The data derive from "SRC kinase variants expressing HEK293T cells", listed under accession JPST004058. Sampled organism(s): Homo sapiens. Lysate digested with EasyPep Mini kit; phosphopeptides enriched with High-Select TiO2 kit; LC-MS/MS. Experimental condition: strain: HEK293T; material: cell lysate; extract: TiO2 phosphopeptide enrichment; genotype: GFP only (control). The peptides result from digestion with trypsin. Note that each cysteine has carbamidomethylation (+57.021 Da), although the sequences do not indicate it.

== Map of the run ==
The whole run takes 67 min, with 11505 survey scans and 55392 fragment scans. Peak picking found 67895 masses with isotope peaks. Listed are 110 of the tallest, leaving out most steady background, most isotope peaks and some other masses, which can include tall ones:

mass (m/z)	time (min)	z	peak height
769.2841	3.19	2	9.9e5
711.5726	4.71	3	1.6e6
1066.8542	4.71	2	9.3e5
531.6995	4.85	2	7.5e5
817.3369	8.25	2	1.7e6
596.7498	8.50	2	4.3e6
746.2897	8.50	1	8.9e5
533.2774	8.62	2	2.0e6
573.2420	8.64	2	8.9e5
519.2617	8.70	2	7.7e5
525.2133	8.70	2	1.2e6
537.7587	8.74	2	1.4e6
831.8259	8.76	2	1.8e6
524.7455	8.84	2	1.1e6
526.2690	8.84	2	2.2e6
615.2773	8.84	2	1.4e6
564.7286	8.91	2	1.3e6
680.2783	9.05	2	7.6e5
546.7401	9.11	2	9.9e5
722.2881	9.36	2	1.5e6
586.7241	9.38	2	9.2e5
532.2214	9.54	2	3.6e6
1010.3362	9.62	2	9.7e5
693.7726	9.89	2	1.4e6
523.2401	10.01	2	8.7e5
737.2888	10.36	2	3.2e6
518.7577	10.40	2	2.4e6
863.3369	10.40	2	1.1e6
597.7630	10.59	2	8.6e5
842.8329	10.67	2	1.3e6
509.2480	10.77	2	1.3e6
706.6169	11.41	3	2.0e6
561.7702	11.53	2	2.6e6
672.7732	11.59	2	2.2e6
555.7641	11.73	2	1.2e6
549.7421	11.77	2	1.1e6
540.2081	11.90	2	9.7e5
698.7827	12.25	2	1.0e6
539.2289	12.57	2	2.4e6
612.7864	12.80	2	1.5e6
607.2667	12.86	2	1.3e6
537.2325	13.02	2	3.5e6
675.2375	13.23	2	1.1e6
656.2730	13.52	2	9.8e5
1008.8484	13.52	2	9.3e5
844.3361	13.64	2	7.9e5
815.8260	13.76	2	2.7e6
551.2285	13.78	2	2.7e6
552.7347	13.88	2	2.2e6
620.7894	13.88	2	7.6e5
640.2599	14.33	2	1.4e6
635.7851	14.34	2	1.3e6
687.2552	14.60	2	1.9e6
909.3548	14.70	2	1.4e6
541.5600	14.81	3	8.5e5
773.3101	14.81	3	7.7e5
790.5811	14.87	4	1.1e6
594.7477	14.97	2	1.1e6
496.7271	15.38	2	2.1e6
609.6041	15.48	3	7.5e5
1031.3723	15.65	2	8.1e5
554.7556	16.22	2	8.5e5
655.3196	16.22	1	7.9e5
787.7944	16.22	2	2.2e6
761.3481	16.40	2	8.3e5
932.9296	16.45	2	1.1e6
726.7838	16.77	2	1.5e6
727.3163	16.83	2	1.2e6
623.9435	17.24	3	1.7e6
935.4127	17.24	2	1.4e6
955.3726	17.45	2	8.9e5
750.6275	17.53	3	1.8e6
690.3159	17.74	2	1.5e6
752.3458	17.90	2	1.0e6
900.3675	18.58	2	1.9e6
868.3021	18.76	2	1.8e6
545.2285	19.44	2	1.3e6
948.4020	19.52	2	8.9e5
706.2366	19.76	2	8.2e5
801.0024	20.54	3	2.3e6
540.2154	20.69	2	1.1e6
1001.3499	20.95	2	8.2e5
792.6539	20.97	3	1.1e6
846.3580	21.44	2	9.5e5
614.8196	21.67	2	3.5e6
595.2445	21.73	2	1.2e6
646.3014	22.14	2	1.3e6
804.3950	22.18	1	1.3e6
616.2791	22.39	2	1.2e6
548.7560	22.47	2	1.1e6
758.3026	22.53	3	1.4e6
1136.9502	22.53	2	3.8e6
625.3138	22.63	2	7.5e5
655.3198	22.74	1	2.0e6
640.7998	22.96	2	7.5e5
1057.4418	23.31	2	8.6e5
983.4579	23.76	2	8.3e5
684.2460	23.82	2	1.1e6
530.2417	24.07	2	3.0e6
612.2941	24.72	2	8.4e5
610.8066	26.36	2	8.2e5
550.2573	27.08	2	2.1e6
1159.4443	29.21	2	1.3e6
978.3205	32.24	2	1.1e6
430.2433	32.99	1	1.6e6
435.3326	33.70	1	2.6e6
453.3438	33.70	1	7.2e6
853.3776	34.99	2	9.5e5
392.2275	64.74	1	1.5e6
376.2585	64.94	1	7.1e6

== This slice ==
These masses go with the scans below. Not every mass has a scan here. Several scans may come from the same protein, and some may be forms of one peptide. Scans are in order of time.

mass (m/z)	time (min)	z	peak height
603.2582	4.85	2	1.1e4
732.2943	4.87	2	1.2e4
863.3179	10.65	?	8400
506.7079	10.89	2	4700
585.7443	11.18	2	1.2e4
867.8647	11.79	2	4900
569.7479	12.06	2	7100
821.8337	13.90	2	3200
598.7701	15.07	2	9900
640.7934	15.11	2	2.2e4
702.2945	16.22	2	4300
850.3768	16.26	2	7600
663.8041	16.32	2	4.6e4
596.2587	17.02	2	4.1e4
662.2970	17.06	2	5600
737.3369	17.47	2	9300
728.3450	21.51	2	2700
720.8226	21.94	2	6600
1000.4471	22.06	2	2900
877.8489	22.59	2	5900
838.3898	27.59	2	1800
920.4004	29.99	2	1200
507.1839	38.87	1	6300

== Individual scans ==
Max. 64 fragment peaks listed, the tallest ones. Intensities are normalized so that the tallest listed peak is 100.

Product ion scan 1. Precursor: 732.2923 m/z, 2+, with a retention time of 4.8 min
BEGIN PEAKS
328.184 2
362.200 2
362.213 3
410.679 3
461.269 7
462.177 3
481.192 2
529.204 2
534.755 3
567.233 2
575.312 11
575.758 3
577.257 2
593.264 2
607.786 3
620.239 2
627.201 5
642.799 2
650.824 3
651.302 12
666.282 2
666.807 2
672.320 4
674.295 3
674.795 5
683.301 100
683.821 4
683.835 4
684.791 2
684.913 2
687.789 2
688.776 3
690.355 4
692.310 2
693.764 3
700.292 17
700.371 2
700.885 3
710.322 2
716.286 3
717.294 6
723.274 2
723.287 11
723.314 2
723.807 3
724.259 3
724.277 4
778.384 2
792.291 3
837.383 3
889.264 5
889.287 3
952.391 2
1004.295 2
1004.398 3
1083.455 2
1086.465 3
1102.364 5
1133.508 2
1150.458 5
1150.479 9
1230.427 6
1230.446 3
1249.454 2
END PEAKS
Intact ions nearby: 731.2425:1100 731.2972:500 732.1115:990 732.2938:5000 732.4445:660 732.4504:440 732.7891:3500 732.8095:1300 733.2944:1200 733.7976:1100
Matched peaks:
* 362.200 = y3
* 410.679 = y7-NH3²⁺
* 461.269 = y4
* 575.312 = y5
* 627.201 = b5
* 672.320 = y6-H2O
* 683.301 = precursor-H3PO4²⁺
* 688.776 = y11²⁺
* 690.355 = y6
* 723.287 = precursor-H2O²⁺
* 837.383 = y7
* 889.264 = b7
* 952.391 = y8
* 1004.398 = b9-H3PO4
* 1102.364 = b9
* 1150.458 = y10-H3PO4
* 1230.427 = b10
First choice: SKS[+79.9663]EDM[+15.9949]DNVQSK (90%); else S[+79.9663]KSEDM[+15.9949]DNVQSK (10%)
Positional isomers that this scan does not fully resolve.

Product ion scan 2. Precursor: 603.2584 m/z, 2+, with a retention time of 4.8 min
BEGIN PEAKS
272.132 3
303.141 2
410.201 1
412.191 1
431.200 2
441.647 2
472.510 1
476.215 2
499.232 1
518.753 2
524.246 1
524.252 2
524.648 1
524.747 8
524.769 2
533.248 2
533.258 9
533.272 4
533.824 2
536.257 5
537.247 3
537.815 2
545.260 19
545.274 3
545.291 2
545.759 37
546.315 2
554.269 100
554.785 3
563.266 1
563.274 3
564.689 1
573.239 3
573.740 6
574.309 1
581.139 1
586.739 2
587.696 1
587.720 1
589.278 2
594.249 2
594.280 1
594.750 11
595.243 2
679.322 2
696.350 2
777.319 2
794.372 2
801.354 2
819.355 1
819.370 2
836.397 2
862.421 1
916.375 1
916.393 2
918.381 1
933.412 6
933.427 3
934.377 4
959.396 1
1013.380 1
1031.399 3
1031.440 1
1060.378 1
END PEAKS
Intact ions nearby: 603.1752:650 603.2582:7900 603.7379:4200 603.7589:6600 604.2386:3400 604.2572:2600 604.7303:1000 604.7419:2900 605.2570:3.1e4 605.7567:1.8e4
Matched peaks:
* 272.132 = b2
* 412.191 = b4-H3PO4
* 476.215 = y8-H3PO4²⁺
* 499.232 = b5-H3PO4
* 554.269 = precursor-H3PO4²⁺
* 594.249 = precursor-H2O²⁺
* 594.750 = precursor-NH3²⁺
* 679.322 = y5-NH3
* 696.350 = y5
* 836.397 = y7-H3PO4
* 916.375 = b7
* 933.412 = b8-H3PO4
* 934.377 = y7
* 1013.380 = b8-H2O
* 1031.399 = b8
First choice: RDS[+79.9663]ASYRDR (95%)

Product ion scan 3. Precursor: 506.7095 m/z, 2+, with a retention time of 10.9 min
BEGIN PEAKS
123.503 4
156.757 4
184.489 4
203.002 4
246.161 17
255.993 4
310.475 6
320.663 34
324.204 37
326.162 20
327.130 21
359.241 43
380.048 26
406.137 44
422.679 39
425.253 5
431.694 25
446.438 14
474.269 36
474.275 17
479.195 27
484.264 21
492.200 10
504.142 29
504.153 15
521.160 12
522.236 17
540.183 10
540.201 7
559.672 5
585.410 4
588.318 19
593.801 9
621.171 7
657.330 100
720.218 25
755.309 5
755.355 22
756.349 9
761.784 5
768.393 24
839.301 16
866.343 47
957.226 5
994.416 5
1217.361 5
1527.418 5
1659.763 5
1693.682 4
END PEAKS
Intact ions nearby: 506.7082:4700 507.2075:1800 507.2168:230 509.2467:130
Matched peaks:
* 327.130 = b3-H3PO4
* 359.241 = y3
* 474.269 = y4
* 588.318 = y5
* 657.330 = y6-H3PO4
* 755.309 = y6
* 866.343 = y7-NH3
First choice: EQS[+79.9663]NDIAR (99%)

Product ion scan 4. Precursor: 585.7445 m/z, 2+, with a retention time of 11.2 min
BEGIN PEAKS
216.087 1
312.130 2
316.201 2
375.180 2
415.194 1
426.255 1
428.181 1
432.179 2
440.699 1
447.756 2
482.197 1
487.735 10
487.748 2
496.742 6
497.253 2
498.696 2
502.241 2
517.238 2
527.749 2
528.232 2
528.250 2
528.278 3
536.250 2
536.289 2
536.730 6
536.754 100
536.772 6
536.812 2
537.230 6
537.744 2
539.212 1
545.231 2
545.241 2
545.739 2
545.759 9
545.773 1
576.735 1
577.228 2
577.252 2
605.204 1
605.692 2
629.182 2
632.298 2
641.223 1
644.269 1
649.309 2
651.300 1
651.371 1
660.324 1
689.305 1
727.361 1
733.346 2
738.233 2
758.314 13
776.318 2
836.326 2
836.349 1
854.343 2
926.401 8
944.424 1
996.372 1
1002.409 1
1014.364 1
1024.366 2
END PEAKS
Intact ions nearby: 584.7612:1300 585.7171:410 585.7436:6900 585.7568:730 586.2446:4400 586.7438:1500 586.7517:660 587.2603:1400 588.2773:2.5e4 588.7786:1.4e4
Matched peaks:
* 428.181 = b8-H3PO4²⁺
* 482.197 = y4
* 498.696 = y9-H2O²⁺
* 528.278 = y6-H3PO4
* 536.754 = precursor-H3PO4²⁺
* 539.212 = y5
* 545.231 = b4
* 576.735 = precursor-H2O²⁺
* 577.228 = precursor-NH3²⁺
* 758.314 = b7-H3PO4
* 836.326 = y8-H2O
* 854.343 = y8
* 926.401 = b9-H3PO4
* 996.372 = y9-H2O
* 1014.364 = y9
* 1024.366 = b9
First choice: RCPMSGS[+79.9663]PAK (98%)

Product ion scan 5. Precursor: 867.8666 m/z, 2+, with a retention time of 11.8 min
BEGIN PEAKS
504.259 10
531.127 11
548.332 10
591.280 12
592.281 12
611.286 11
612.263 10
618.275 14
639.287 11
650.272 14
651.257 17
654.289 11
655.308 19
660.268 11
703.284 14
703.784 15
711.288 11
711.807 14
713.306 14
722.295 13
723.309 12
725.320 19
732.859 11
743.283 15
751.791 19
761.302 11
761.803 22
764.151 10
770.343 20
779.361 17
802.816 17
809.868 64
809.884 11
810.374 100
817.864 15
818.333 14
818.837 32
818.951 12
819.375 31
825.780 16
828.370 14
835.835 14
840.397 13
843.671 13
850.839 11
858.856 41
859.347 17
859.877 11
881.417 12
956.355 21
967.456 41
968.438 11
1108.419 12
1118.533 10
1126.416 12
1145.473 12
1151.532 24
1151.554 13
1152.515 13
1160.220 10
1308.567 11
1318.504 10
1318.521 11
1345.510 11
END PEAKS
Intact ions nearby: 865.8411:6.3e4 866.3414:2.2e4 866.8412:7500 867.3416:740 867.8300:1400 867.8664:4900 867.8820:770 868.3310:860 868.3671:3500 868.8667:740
Matched peaks:
* 504.259 = y4
* 591.280 = y5
* 651.257 = y12-NH3²⁺
* 654.289 = y13-H3PO4²⁺
* 703.284 = y13²⁺
* 703.784 = y13²⁺ 13C
* 711.807 = y14-H3PO4²⁺
* 751.791 = y14-H2O²⁺
* 779.361 = y7
* 802.816 = y15-NH3²⁺
* 858.856 = precursor-H2O²⁺
* 859.347 = precursor-NH3²⁺
* 956.355 = b9
* 967.456 = y9
* 1126.416 = b11-H2O
* 1151.532 = y11
* 1318.521 = y12
* 1345.510 = b13
First choice: LTDSS[+79.9663]PSSTSTSNSQR (95%)

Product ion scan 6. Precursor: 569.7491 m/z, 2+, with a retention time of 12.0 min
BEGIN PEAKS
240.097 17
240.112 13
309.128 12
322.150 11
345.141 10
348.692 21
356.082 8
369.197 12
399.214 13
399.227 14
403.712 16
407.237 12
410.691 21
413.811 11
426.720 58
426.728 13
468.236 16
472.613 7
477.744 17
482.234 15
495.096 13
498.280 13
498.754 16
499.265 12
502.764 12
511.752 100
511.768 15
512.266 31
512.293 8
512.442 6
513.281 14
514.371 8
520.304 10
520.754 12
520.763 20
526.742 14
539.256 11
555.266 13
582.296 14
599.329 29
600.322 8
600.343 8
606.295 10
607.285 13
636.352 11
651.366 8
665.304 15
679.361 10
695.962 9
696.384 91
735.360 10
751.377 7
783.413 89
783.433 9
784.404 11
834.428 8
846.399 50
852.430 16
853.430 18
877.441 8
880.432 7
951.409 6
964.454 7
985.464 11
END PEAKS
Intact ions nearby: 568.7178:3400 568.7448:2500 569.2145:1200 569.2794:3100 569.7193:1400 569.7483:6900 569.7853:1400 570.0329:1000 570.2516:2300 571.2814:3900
Matched peaks:
* 345.141 = b4-H3PO4
* 348.692 = y6²⁺
* 356.082 = b3
* 399.214 = y3
* 426.720 = y8-H3PO4²⁺
* 512.293 = y4
* 520.763 = precursor-H3PO4²⁺
* 582.296 = y5-NH3
* 599.329 = y5
* 679.361 = y6-NH3
* 696.384 = y6
* 783.413 = y7
* 852.430 = y8-H3PO4
First choice: STS[+79.9663]SPSLHSR (85%); else STSS[+79.9663]PSLHSR (10%)
Positional isomers that this scan does not fully resolve.

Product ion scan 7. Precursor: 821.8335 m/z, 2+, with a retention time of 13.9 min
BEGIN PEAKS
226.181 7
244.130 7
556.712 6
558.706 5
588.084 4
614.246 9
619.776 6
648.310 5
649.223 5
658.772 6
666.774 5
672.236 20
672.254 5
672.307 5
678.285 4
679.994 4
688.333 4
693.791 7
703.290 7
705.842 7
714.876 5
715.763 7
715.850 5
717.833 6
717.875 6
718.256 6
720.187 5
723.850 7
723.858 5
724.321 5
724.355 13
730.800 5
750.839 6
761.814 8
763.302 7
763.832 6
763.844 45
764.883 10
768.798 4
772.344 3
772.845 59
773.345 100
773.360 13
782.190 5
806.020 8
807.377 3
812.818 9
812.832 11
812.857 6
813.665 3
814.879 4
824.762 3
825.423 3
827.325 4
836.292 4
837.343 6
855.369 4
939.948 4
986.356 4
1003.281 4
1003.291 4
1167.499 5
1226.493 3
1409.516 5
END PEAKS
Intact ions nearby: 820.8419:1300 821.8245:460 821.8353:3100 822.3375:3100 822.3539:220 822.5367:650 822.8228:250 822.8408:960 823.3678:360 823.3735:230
Matched peaks:
* 666.774 = y12-H3PO4²⁺
* 672.236 = y11²⁺
* 715.763 = y12²⁺
* 772.845 = precursor-H3PO4²⁺
* 773.345 = precursor-H3PO4²⁺ 13C
* 807.377 = b7
* 812.832 = precursor-H2O²⁺
* 836.292 = y7
* 1003.281 = y8
* 1409.516 = b12
First choice: LVSPSRS[+79.9663]TSS[+79.9663]CSSK (15%); else LVSPSRS[+79.9663]TS[+79.9663]SCSSK (10%); else LVSPSRS[+79.9663]TSSCS[+79.9663]SK (10%); else LVSPS[+79.9663]RSTS[+79.9663]SCSSK (10%)
Positional isomers that this scan does not fully resolve.

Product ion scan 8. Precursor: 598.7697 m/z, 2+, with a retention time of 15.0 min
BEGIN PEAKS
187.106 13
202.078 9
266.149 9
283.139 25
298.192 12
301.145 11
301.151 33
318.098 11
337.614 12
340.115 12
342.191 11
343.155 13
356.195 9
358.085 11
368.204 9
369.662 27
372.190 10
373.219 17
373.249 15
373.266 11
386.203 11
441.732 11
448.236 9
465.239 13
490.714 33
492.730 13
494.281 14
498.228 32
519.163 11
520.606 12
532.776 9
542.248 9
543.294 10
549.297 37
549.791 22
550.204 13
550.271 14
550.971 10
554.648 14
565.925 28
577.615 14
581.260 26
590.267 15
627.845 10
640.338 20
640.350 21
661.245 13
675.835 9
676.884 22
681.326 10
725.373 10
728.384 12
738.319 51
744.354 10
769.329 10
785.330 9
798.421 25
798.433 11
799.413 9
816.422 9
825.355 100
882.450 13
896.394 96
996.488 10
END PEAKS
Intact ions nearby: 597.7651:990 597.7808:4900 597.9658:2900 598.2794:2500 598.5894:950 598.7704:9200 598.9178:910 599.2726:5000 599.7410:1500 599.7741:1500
Matched peaks:
* 202.078 = b2
* 283.139 = b3-H2O
* 301.151 = b3
* 356.195 = y3-NH3
* 369.662 = y6²⁺
* 372.190 = b4
* 373.219 = y3
* 498.228 = y9²⁺
* 543.294 = y5-H3PO4
* 549.791 = precursor-H3PO4²⁺
* 590.267 = precursor-NH3²⁺
* 640.338 = y6-H3PO4
* 738.319 = y6
* 798.421 = y8-H3PO4
* 825.355 = y7
* 896.394 = y8
First choice: NSVASPTS[+79.9663]PTR (85%); else NSVASPT[+79.9663]SPTR (10%)
Positional isomers that this scan does not fully resolve.

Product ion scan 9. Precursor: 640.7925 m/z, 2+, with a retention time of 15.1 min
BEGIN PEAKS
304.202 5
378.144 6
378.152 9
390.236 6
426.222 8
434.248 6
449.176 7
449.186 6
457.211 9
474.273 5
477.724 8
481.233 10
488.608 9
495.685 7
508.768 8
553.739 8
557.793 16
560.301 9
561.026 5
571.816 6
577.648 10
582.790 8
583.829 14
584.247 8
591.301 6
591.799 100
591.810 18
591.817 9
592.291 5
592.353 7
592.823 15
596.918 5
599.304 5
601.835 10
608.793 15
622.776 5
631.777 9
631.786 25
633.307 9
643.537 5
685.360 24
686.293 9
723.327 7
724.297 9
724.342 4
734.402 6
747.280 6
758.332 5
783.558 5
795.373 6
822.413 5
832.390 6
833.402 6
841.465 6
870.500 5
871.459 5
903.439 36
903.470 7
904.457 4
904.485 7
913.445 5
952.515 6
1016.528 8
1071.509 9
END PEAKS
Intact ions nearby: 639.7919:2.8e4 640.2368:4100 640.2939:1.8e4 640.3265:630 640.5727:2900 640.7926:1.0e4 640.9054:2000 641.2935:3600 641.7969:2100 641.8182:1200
Matched peaks:
* 378.144 = b3
* 390.236 = y4
* 449.176 = b4
* 508.768 = y10²⁺
* 591.799 = precursor-H3PO4²⁺
* 608.793 = precursor-CH4SO²⁺
* 631.786 = precursor-H2O²⁺
* 685.360 = y7
* 832.390 = y8
* 903.439 = y9
* 1016.528 = y10
First choice: S[+79.9663]PLAM[+15.9949]SHASGVK (90%)

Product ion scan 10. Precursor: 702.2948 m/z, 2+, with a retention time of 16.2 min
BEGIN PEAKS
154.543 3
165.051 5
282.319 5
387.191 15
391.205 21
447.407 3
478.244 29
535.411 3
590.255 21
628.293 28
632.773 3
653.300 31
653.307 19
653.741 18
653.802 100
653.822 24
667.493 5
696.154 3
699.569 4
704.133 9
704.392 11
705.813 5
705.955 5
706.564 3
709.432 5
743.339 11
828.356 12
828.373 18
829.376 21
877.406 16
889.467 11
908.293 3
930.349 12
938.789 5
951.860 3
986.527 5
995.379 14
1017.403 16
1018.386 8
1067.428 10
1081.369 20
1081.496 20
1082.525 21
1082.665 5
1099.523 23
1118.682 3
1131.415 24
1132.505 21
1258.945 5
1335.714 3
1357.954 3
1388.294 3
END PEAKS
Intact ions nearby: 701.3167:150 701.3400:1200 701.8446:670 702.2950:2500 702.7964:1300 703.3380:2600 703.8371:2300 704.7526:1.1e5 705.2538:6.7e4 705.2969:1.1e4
Matched peaks:
* 387.191 = y3
* 391.205 = b4-H3PO4
* 478.244 = b5-H3PO4
* 653.307 = precursor-H3PO4²⁺
* 828.373 = y7
* 1017.403 = b9
* 1081.496 = y10-H2O
* 1099.523 = y10
First choice: S[+79.9663]HIASPSPCPDR (75%); else SHIAS[+79.9663]PSPCPDR (15%)
Positional isomers that this scan does not fully resolve.

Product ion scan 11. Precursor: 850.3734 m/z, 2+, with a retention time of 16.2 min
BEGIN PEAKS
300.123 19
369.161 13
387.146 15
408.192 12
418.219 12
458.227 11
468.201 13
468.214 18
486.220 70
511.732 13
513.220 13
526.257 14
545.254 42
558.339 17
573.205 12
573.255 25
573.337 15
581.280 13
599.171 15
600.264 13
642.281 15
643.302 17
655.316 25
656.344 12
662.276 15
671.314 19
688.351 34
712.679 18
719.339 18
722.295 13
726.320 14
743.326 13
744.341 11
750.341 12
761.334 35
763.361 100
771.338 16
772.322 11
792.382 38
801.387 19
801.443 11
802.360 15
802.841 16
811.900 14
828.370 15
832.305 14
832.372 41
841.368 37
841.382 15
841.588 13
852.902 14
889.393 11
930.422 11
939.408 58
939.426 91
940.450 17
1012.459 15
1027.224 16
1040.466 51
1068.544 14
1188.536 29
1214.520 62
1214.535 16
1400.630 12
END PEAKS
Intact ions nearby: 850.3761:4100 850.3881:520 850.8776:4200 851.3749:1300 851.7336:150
Matched peaks:
* 300.123 = b3
* 387.146 = b4
* 458.227 = a5
* 468.214 = b5-H2O
* 486.220 = b5
* 511.732 = y10-H2O²⁺
* 545.254 = a6
* 573.255 = b6
* 642.281 = b7-H2O
* 743.326 = b8-H2O
* 761.334 = b8
* 771.338 = y7
* 801.387 = precursor-H3PO4²⁺
* 841.368 = precursor-H2O²⁺
* 939.426 = y9
* 1040.466 = y10
* 1188.536 = b13
* 1214.535 = y12
* 1400.630 = y14
First choice: PSDSVSSTPAATSTPS[+79.9663]K (45%); else PSDSVSSTPAATST[+79.9663]PSK (30%); else PSDSVSSTPAATS[+79.9663]TPSK (20%)
Positional isomers that this scan does not fully resolve.

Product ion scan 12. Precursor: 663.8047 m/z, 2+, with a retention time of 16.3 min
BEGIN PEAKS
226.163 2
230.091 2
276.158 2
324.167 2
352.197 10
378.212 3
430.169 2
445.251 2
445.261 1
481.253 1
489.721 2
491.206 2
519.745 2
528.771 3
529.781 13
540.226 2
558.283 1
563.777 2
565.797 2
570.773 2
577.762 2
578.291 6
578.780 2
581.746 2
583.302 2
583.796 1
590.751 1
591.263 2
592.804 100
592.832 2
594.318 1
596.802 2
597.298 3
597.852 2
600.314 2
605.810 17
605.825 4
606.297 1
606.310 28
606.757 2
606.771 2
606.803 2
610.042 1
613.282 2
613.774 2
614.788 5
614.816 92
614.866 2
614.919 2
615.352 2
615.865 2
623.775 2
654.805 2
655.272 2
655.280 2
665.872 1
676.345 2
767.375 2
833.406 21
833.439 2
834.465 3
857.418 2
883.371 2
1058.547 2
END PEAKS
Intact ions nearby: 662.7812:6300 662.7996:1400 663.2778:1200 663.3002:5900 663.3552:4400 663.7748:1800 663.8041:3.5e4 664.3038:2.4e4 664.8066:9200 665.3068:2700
Matched peaks:
* 276.158 = y2
* 481.253 = y8²⁺
* 529.781 = y9²⁺
* 581.746 = b10-H2O²⁺
* 590.751 = b10²⁺
* 591.263 = b5
* 613.282 = y10²⁺
* 614.816 = precursor-H3PO4²⁺
* 654.805 = precursor-H2O²⁺
* 655.280 = precursor-NH3²⁺
* 833.406 = y7
* 883.371 = b7
* 1058.547 = y9
First choice: TS[+79.9663]PKPEYPAEK (60%)

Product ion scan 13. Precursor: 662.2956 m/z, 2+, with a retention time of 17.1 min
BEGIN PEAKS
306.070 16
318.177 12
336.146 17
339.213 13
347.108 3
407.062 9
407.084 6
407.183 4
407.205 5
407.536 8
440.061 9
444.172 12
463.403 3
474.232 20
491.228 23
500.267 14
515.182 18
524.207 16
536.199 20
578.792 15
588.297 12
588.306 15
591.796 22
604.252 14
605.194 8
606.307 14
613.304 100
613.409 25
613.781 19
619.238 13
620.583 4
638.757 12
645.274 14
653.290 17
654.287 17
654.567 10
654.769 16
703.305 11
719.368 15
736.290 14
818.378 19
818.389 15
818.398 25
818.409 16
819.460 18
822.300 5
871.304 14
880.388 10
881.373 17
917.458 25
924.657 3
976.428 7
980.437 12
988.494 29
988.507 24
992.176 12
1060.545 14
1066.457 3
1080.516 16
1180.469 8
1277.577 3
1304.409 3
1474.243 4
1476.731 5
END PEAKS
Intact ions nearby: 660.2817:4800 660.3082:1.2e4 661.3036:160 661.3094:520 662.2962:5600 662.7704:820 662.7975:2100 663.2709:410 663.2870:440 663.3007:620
Matched peaks:
* 578.792 = y11²⁺
* 588.297 = y5
* 613.304 = precursor-H3PO4²⁺
* 653.290 = precursor-H2O²⁺
* 736.290 = b7
* 818.389 = y7
* 917.458 = y8
* 988.494 = y9
First choice: S[+79.9663]PAAVTEPETNK (90%)

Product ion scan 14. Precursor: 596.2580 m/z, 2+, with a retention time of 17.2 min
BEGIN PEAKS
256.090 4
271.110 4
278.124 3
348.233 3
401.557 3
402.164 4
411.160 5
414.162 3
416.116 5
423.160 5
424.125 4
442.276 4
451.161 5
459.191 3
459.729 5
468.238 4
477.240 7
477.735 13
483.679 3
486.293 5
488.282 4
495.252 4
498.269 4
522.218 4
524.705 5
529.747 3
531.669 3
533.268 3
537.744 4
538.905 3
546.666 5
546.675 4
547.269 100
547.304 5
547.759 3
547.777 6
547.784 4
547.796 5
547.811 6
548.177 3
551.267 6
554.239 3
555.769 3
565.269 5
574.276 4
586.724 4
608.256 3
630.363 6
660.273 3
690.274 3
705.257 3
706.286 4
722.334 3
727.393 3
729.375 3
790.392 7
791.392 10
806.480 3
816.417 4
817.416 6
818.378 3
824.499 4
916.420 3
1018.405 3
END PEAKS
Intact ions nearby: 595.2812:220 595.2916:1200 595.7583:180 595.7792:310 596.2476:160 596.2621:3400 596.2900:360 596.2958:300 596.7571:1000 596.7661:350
Matched peaks:
* 278.124 = b3-H3PO4
* 468.238 = y8-H2O²⁺
* 477.240 = y8²⁺
* 486.293 = y4
* 547.269 = precursor-H3PO4²⁺
* 729.375 = y6
* 816.417 = y7
* 818.378 = b8-H3PO4
First choice: S[+79.9663]AHSENPLEK (98%)

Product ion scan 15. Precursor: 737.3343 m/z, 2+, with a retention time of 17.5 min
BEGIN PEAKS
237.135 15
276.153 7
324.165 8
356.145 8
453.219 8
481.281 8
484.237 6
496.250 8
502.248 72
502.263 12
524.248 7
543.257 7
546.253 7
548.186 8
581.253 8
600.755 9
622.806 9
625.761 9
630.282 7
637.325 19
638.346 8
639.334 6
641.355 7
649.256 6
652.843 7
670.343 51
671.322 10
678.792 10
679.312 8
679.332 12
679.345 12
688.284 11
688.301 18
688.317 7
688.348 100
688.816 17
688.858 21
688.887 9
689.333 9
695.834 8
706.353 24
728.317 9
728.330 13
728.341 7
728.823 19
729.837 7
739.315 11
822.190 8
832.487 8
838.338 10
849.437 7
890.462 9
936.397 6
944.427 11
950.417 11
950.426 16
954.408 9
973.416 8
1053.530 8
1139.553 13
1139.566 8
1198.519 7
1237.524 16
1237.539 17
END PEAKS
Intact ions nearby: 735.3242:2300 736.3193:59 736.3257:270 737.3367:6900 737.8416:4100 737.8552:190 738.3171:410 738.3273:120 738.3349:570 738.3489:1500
Matched peaks:
* 237.135 = b2
* 276.153 = y2
* 324.165 = b3
* 356.145 = PEE internal
* 484.237 = y4-H2O
* 496.250 = a5
* 502.248 = y4
* 524.248 = b5
* 637.325 = b6
* 670.343 = y6
* 678.792 = y12-H2O²⁺
* 688.348 = precursor-H3PO4²⁺
* 706.353 = b7-H3PO4
* 728.330 = precursor-H2O²⁺
* 728.823 = precursor-NH3²⁺
* 950.426 = y8
* 954.408 = b9-H2O
* 1139.553 = y11-H3PO4
* 1198.519 = b11
* 1237.539 = y11
First choice: VHSEAIS[+79.9663]PAPEEK (99%)

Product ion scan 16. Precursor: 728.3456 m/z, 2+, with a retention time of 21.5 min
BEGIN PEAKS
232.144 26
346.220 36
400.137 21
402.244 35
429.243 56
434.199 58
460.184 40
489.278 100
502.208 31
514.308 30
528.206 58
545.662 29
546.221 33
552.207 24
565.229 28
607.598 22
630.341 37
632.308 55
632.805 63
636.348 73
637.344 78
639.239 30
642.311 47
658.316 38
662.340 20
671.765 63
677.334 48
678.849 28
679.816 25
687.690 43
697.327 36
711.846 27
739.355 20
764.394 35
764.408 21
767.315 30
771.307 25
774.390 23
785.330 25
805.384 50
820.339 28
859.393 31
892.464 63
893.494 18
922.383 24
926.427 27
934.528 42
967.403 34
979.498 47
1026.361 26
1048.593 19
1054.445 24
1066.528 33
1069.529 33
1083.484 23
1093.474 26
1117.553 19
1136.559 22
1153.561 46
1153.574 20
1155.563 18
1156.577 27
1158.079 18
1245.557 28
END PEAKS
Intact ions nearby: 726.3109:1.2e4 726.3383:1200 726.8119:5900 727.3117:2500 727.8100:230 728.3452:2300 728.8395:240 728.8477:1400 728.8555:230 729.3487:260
Matched peaks:
* 402.244 = y4
* 489.278 = y5
* 546.221 = b6-H2O
* 632.308 = y12-H2O²⁺
* 632.805 = y12-NH3²⁺
* 636.348 = y6
* 764.408 = y7
* 820.339 = b8
* 892.464 = y8
* 967.403 = b9
* 979.498 = y9
* 1054.445 = b10
* 1066.528 = y10
* 1153.561 = y11
First choice: SSQSSSQQFSGIGR (99%)

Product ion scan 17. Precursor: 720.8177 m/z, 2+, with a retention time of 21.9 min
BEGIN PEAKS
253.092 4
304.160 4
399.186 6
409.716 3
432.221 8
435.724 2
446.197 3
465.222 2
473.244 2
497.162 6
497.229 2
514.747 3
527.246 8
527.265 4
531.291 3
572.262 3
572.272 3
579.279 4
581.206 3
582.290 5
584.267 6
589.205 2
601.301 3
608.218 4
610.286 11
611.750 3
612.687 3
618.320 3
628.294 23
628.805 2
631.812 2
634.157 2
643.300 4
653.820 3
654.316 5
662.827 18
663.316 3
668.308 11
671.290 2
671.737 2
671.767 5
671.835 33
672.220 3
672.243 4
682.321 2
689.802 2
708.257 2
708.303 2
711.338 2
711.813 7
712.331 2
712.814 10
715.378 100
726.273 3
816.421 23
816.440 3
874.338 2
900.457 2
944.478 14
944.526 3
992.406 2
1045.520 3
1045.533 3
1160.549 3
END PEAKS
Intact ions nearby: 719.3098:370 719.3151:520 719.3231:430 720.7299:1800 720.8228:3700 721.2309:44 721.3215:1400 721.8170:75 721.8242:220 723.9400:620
Matched peaks:
* 253.092 = a2
* 304.160 = y2
* 399.186 = b4-H3PO4
* 432.221 = y3
* 497.162 = b4
* 514.747 = y9-NH3²⁺
* 527.246 = b5-H3PO4
* 531.291 = y4
* 572.272 = y10-NH3²⁺
* 601.301 = y5-NH3
* 618.320 = y5
* 628.294 = b6-H3PO4
* 628.805 = y11-NH3²⁺
* 671.835 = precursor-H3PO4²⁺
* 708.257 = b6-H2O
* 711.813 = precursor-H2O²⁺
* 715.378 = y6
* 726.273 = b6
* 816.421 = y7
* 944.478 = y8
* 992.406 = b9-NH3
* 1045.533 = y9
* 1160.549 = y10
First choice: S[+79.9663]IDTQTPSVQER (90%)

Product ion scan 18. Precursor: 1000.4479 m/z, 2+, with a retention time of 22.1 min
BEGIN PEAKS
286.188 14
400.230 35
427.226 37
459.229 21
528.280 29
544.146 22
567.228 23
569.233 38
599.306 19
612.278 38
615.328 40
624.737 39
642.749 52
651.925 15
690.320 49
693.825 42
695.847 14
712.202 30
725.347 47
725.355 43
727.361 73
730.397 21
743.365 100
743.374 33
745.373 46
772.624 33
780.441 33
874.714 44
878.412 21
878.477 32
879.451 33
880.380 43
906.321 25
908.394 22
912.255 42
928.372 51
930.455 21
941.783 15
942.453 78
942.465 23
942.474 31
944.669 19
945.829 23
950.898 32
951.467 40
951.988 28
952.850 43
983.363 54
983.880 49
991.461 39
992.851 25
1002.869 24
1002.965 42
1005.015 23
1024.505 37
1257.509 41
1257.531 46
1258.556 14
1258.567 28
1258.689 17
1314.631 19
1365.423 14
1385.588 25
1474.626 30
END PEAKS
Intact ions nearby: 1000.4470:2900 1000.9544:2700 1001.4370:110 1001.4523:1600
Matched peaks:
* 400.230 = y3
* 427.226 = b5
* 528.280 = b6
* 567.228 = y4
* 725.355 = b8-H2O
* 743.365 = b8
* 780.441 = y7-H3PO4
* 878.412 = y7
* 908.394 = y16²⁺
* 951.467 = precursor-H3PO4²⁺
* 991.461 = precursor-H2O²⁺
* 1024.505 = b11-H3PO4
* 1257.531 = y10
* 1314.631 = b13-H2O
* 1385.588 = y11
First choice: LAGGQTSQPTT[+79.9663]PLTS[+79.9663]PQR (45%); else LAGGQTSQPT[+79.9663]TPLTS[+79.9663]PQR (40%)
Positional isomers that this scan does not fully resolve.

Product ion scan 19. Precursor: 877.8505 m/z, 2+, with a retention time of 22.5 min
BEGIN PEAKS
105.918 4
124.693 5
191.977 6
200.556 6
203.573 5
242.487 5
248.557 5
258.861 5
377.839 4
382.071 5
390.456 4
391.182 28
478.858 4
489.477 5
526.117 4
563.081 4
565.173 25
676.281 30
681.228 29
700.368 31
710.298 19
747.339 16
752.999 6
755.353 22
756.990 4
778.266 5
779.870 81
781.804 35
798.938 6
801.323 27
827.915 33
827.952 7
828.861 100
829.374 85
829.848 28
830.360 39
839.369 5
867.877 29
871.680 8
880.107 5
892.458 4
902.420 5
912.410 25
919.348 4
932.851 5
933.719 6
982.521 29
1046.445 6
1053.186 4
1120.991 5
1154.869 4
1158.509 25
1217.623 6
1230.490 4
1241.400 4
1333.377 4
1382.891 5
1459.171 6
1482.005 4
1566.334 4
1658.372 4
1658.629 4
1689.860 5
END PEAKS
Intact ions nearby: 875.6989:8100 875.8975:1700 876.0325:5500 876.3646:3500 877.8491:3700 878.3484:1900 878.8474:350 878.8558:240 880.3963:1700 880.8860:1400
Matched peaks:
* 391.182 = y3
* 676.281 = y6-H3PO4
* 710.298 = b6
* 828.861 = precursor-H3PO4²⁺
* 1158.509 = y10
First choice: RASS[+79.9663]DLSIAS[+79.9663]SEEDK (20%); else RASS[+79.9663]DLSIASS[+79.9663]EEDK (20%); else RASS[+79.9663]DLS[+79.9663]IASSEEDK (10%); else RAS[+79.9663]SDLSIAS[+79.9663]SEEDK (10%)
Positional isomers that this scan does not fully resolve.

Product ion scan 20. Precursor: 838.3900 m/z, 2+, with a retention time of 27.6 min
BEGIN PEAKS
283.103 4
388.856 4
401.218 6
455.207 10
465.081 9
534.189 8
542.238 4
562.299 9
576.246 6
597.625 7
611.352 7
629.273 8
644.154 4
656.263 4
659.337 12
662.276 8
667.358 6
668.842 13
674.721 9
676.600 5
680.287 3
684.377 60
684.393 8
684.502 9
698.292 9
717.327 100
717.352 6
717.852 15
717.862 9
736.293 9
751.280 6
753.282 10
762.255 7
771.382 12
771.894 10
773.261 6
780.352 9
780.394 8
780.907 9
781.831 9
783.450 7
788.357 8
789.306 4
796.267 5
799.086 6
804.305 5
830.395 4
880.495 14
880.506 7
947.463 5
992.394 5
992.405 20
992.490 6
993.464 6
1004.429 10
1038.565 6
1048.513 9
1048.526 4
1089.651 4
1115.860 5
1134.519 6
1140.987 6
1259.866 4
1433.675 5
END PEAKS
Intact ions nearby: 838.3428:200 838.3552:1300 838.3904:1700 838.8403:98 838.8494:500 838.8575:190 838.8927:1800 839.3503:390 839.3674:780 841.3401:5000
Matched peaks:
* 455.207 = b4
* 542.238 = b5
* 562.299 = y11-H3PO4²⁺
* 629.273 = b6
* 667.358 = y6-NH3
* 684.377 = y6
* 698.292 = b7-H3PO4
* 717.327 = y13²⁺
* 783.450 = y7
* 796.267 = b7
* 880.495 = y8
* 992.394 = b9
* 1134.519 = y10
First choice: ELPDSSS[+79.9663]PVPANNIR (80%); else ELPDSS[+79.9663]SPVPANNIR (15%)
Positional isomers that this scan does not fully resolve.

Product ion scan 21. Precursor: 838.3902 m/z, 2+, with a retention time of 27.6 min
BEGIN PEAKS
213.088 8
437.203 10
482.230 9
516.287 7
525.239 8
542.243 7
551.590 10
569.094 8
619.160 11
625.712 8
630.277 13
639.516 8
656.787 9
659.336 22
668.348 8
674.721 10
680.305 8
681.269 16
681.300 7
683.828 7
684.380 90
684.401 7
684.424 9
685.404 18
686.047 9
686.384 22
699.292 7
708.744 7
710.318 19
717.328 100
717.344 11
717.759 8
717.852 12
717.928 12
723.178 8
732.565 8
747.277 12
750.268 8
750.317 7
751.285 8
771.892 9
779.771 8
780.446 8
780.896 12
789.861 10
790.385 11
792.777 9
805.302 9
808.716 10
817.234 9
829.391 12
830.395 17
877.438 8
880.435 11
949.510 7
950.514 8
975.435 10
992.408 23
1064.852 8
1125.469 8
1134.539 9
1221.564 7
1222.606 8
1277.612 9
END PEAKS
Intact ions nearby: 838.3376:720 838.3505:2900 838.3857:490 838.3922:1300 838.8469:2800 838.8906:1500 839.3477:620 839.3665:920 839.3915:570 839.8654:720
Matched peaks:
* 437.203 = b4-H2O
* 516.287 = y4
* 542.243 = b5
* 668.348 = y13-H3PO4²⁺
* 684.380 = y6
* 717.328 = y13²⁺
* 829.391 = precursor-H2O²⁺
* 949.510 = y9-H3PO4
* 950.514 = y9-H3PO4 13C
* 992.408 = b9
* 1134.539 = y10
* 1221.564 = y11
First choice: ELPDSSS[+79.9663]PVPANNIR (80%); else ELPDSS[+79.9663]SPVPANNIR (5%)
Positional isomers that this scan does not fully resolve.

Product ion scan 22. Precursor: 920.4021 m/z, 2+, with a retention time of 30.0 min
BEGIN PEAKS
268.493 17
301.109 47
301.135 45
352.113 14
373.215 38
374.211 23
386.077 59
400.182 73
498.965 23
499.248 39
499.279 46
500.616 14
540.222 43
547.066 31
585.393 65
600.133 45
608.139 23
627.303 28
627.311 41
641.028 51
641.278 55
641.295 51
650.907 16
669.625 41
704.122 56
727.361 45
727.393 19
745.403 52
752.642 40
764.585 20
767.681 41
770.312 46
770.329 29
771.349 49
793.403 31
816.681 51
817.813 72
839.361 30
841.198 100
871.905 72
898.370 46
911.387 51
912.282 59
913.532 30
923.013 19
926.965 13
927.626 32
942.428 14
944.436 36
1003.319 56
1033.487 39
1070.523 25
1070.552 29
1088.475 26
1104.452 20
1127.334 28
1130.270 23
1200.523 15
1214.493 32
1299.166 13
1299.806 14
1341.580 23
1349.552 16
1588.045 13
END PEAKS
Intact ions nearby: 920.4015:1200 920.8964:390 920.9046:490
Matched peaks:
* 301.109 = b3
* 373.215 = y3
* 400.182 = b4
* 499.248 = b5
* 540.222 = y4
* 627.311 = b6
* 641.278 = y5
* 770.312 = y6
* 898.370 = y7
* 911.387 = precursor-H2O²⁺
* 942.428 = b8
First choice: GQDVVQEWQETS[+79.9663]PTR (95%)

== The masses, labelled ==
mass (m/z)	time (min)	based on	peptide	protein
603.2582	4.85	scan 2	RDS[+79.9663]ASYRDR	DDX17
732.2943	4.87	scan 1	SKS[+79.9663]EDM[+15.9949]DNVQSK (site uncertain)	ATF7IP
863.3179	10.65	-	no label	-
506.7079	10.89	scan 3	EQS[+79.9663]NDIAR	CBX5
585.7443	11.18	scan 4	RCPMSGS[+79.9663]PAK	MAP4K3
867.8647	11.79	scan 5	LTDSS[+79.9663]PSSTSTSNSQR	CEP350
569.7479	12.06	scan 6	STS[+79.9663]SPSLHSR (site uncertain)	ANAPC1
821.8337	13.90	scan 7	LVSPSRS[+79.9663]TSS[+79.9663]CSSK (only a guess)	OSBPL3, if the peptide is right
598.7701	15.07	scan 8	NSVASPTS[+79.9663]PTR (site uncertain)	CCDC120
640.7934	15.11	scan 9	S[+79.9663]PLAM[+15.9949]SHASGVK	KNOP1
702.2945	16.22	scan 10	S[+79.9663]HIASPSPCPDR (site uncertain)	OFD1
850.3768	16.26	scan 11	PSDSVSSTPAATSTPS[+79.9663]K (site uncertain)	CIZ1
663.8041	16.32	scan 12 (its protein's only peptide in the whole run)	TS[+79.9663]PKPEYPAEK (uncertain)	ZFHX4, if the peptide is right (rests on one peptide)
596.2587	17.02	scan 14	S[+79.9663]AHSENPLEK	OFD1
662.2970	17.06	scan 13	S[+79.9663]PAAVTEPETNK	KATNA1
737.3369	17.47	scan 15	VHSEAIS[+79.9663]PAPEEK	KIAA1671
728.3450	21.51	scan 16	SSQSSSQQFSGIGR	DDX17
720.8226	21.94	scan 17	S[+79.9663]IDTQTPSVQER	GLCCI1
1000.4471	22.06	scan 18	LAGGQTSQPTT[+79.9663]PLTS[+79.9663]PQR (site uncertain)	UBE4B
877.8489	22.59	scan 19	RASS[+79.9663]DLSIAS[+79.9663]SEEDK (only a guess)	SLK, if the peptide is right
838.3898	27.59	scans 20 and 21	ELPDSSS[+79.9663]PVPANNIR (site uncertain)	PAPOLG
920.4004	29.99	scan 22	GQDVVQEWQETS[+79.9663]PTR	MAP1A
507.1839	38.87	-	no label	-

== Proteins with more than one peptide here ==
- Scans 2 and 16: 2 peptides of Probable ATP-dependent RNA helicase DDX17 (DDX17, Q92841). These scans cover residues 597-605 and 671-684 of its 729 residues.
- Scans 10 and 14: 2 peptides of Centriole and centriolar satellite protein OFD1 (OFD1, O75665). These scans cover residues 758-769 and 951-960 of its 1012 residues.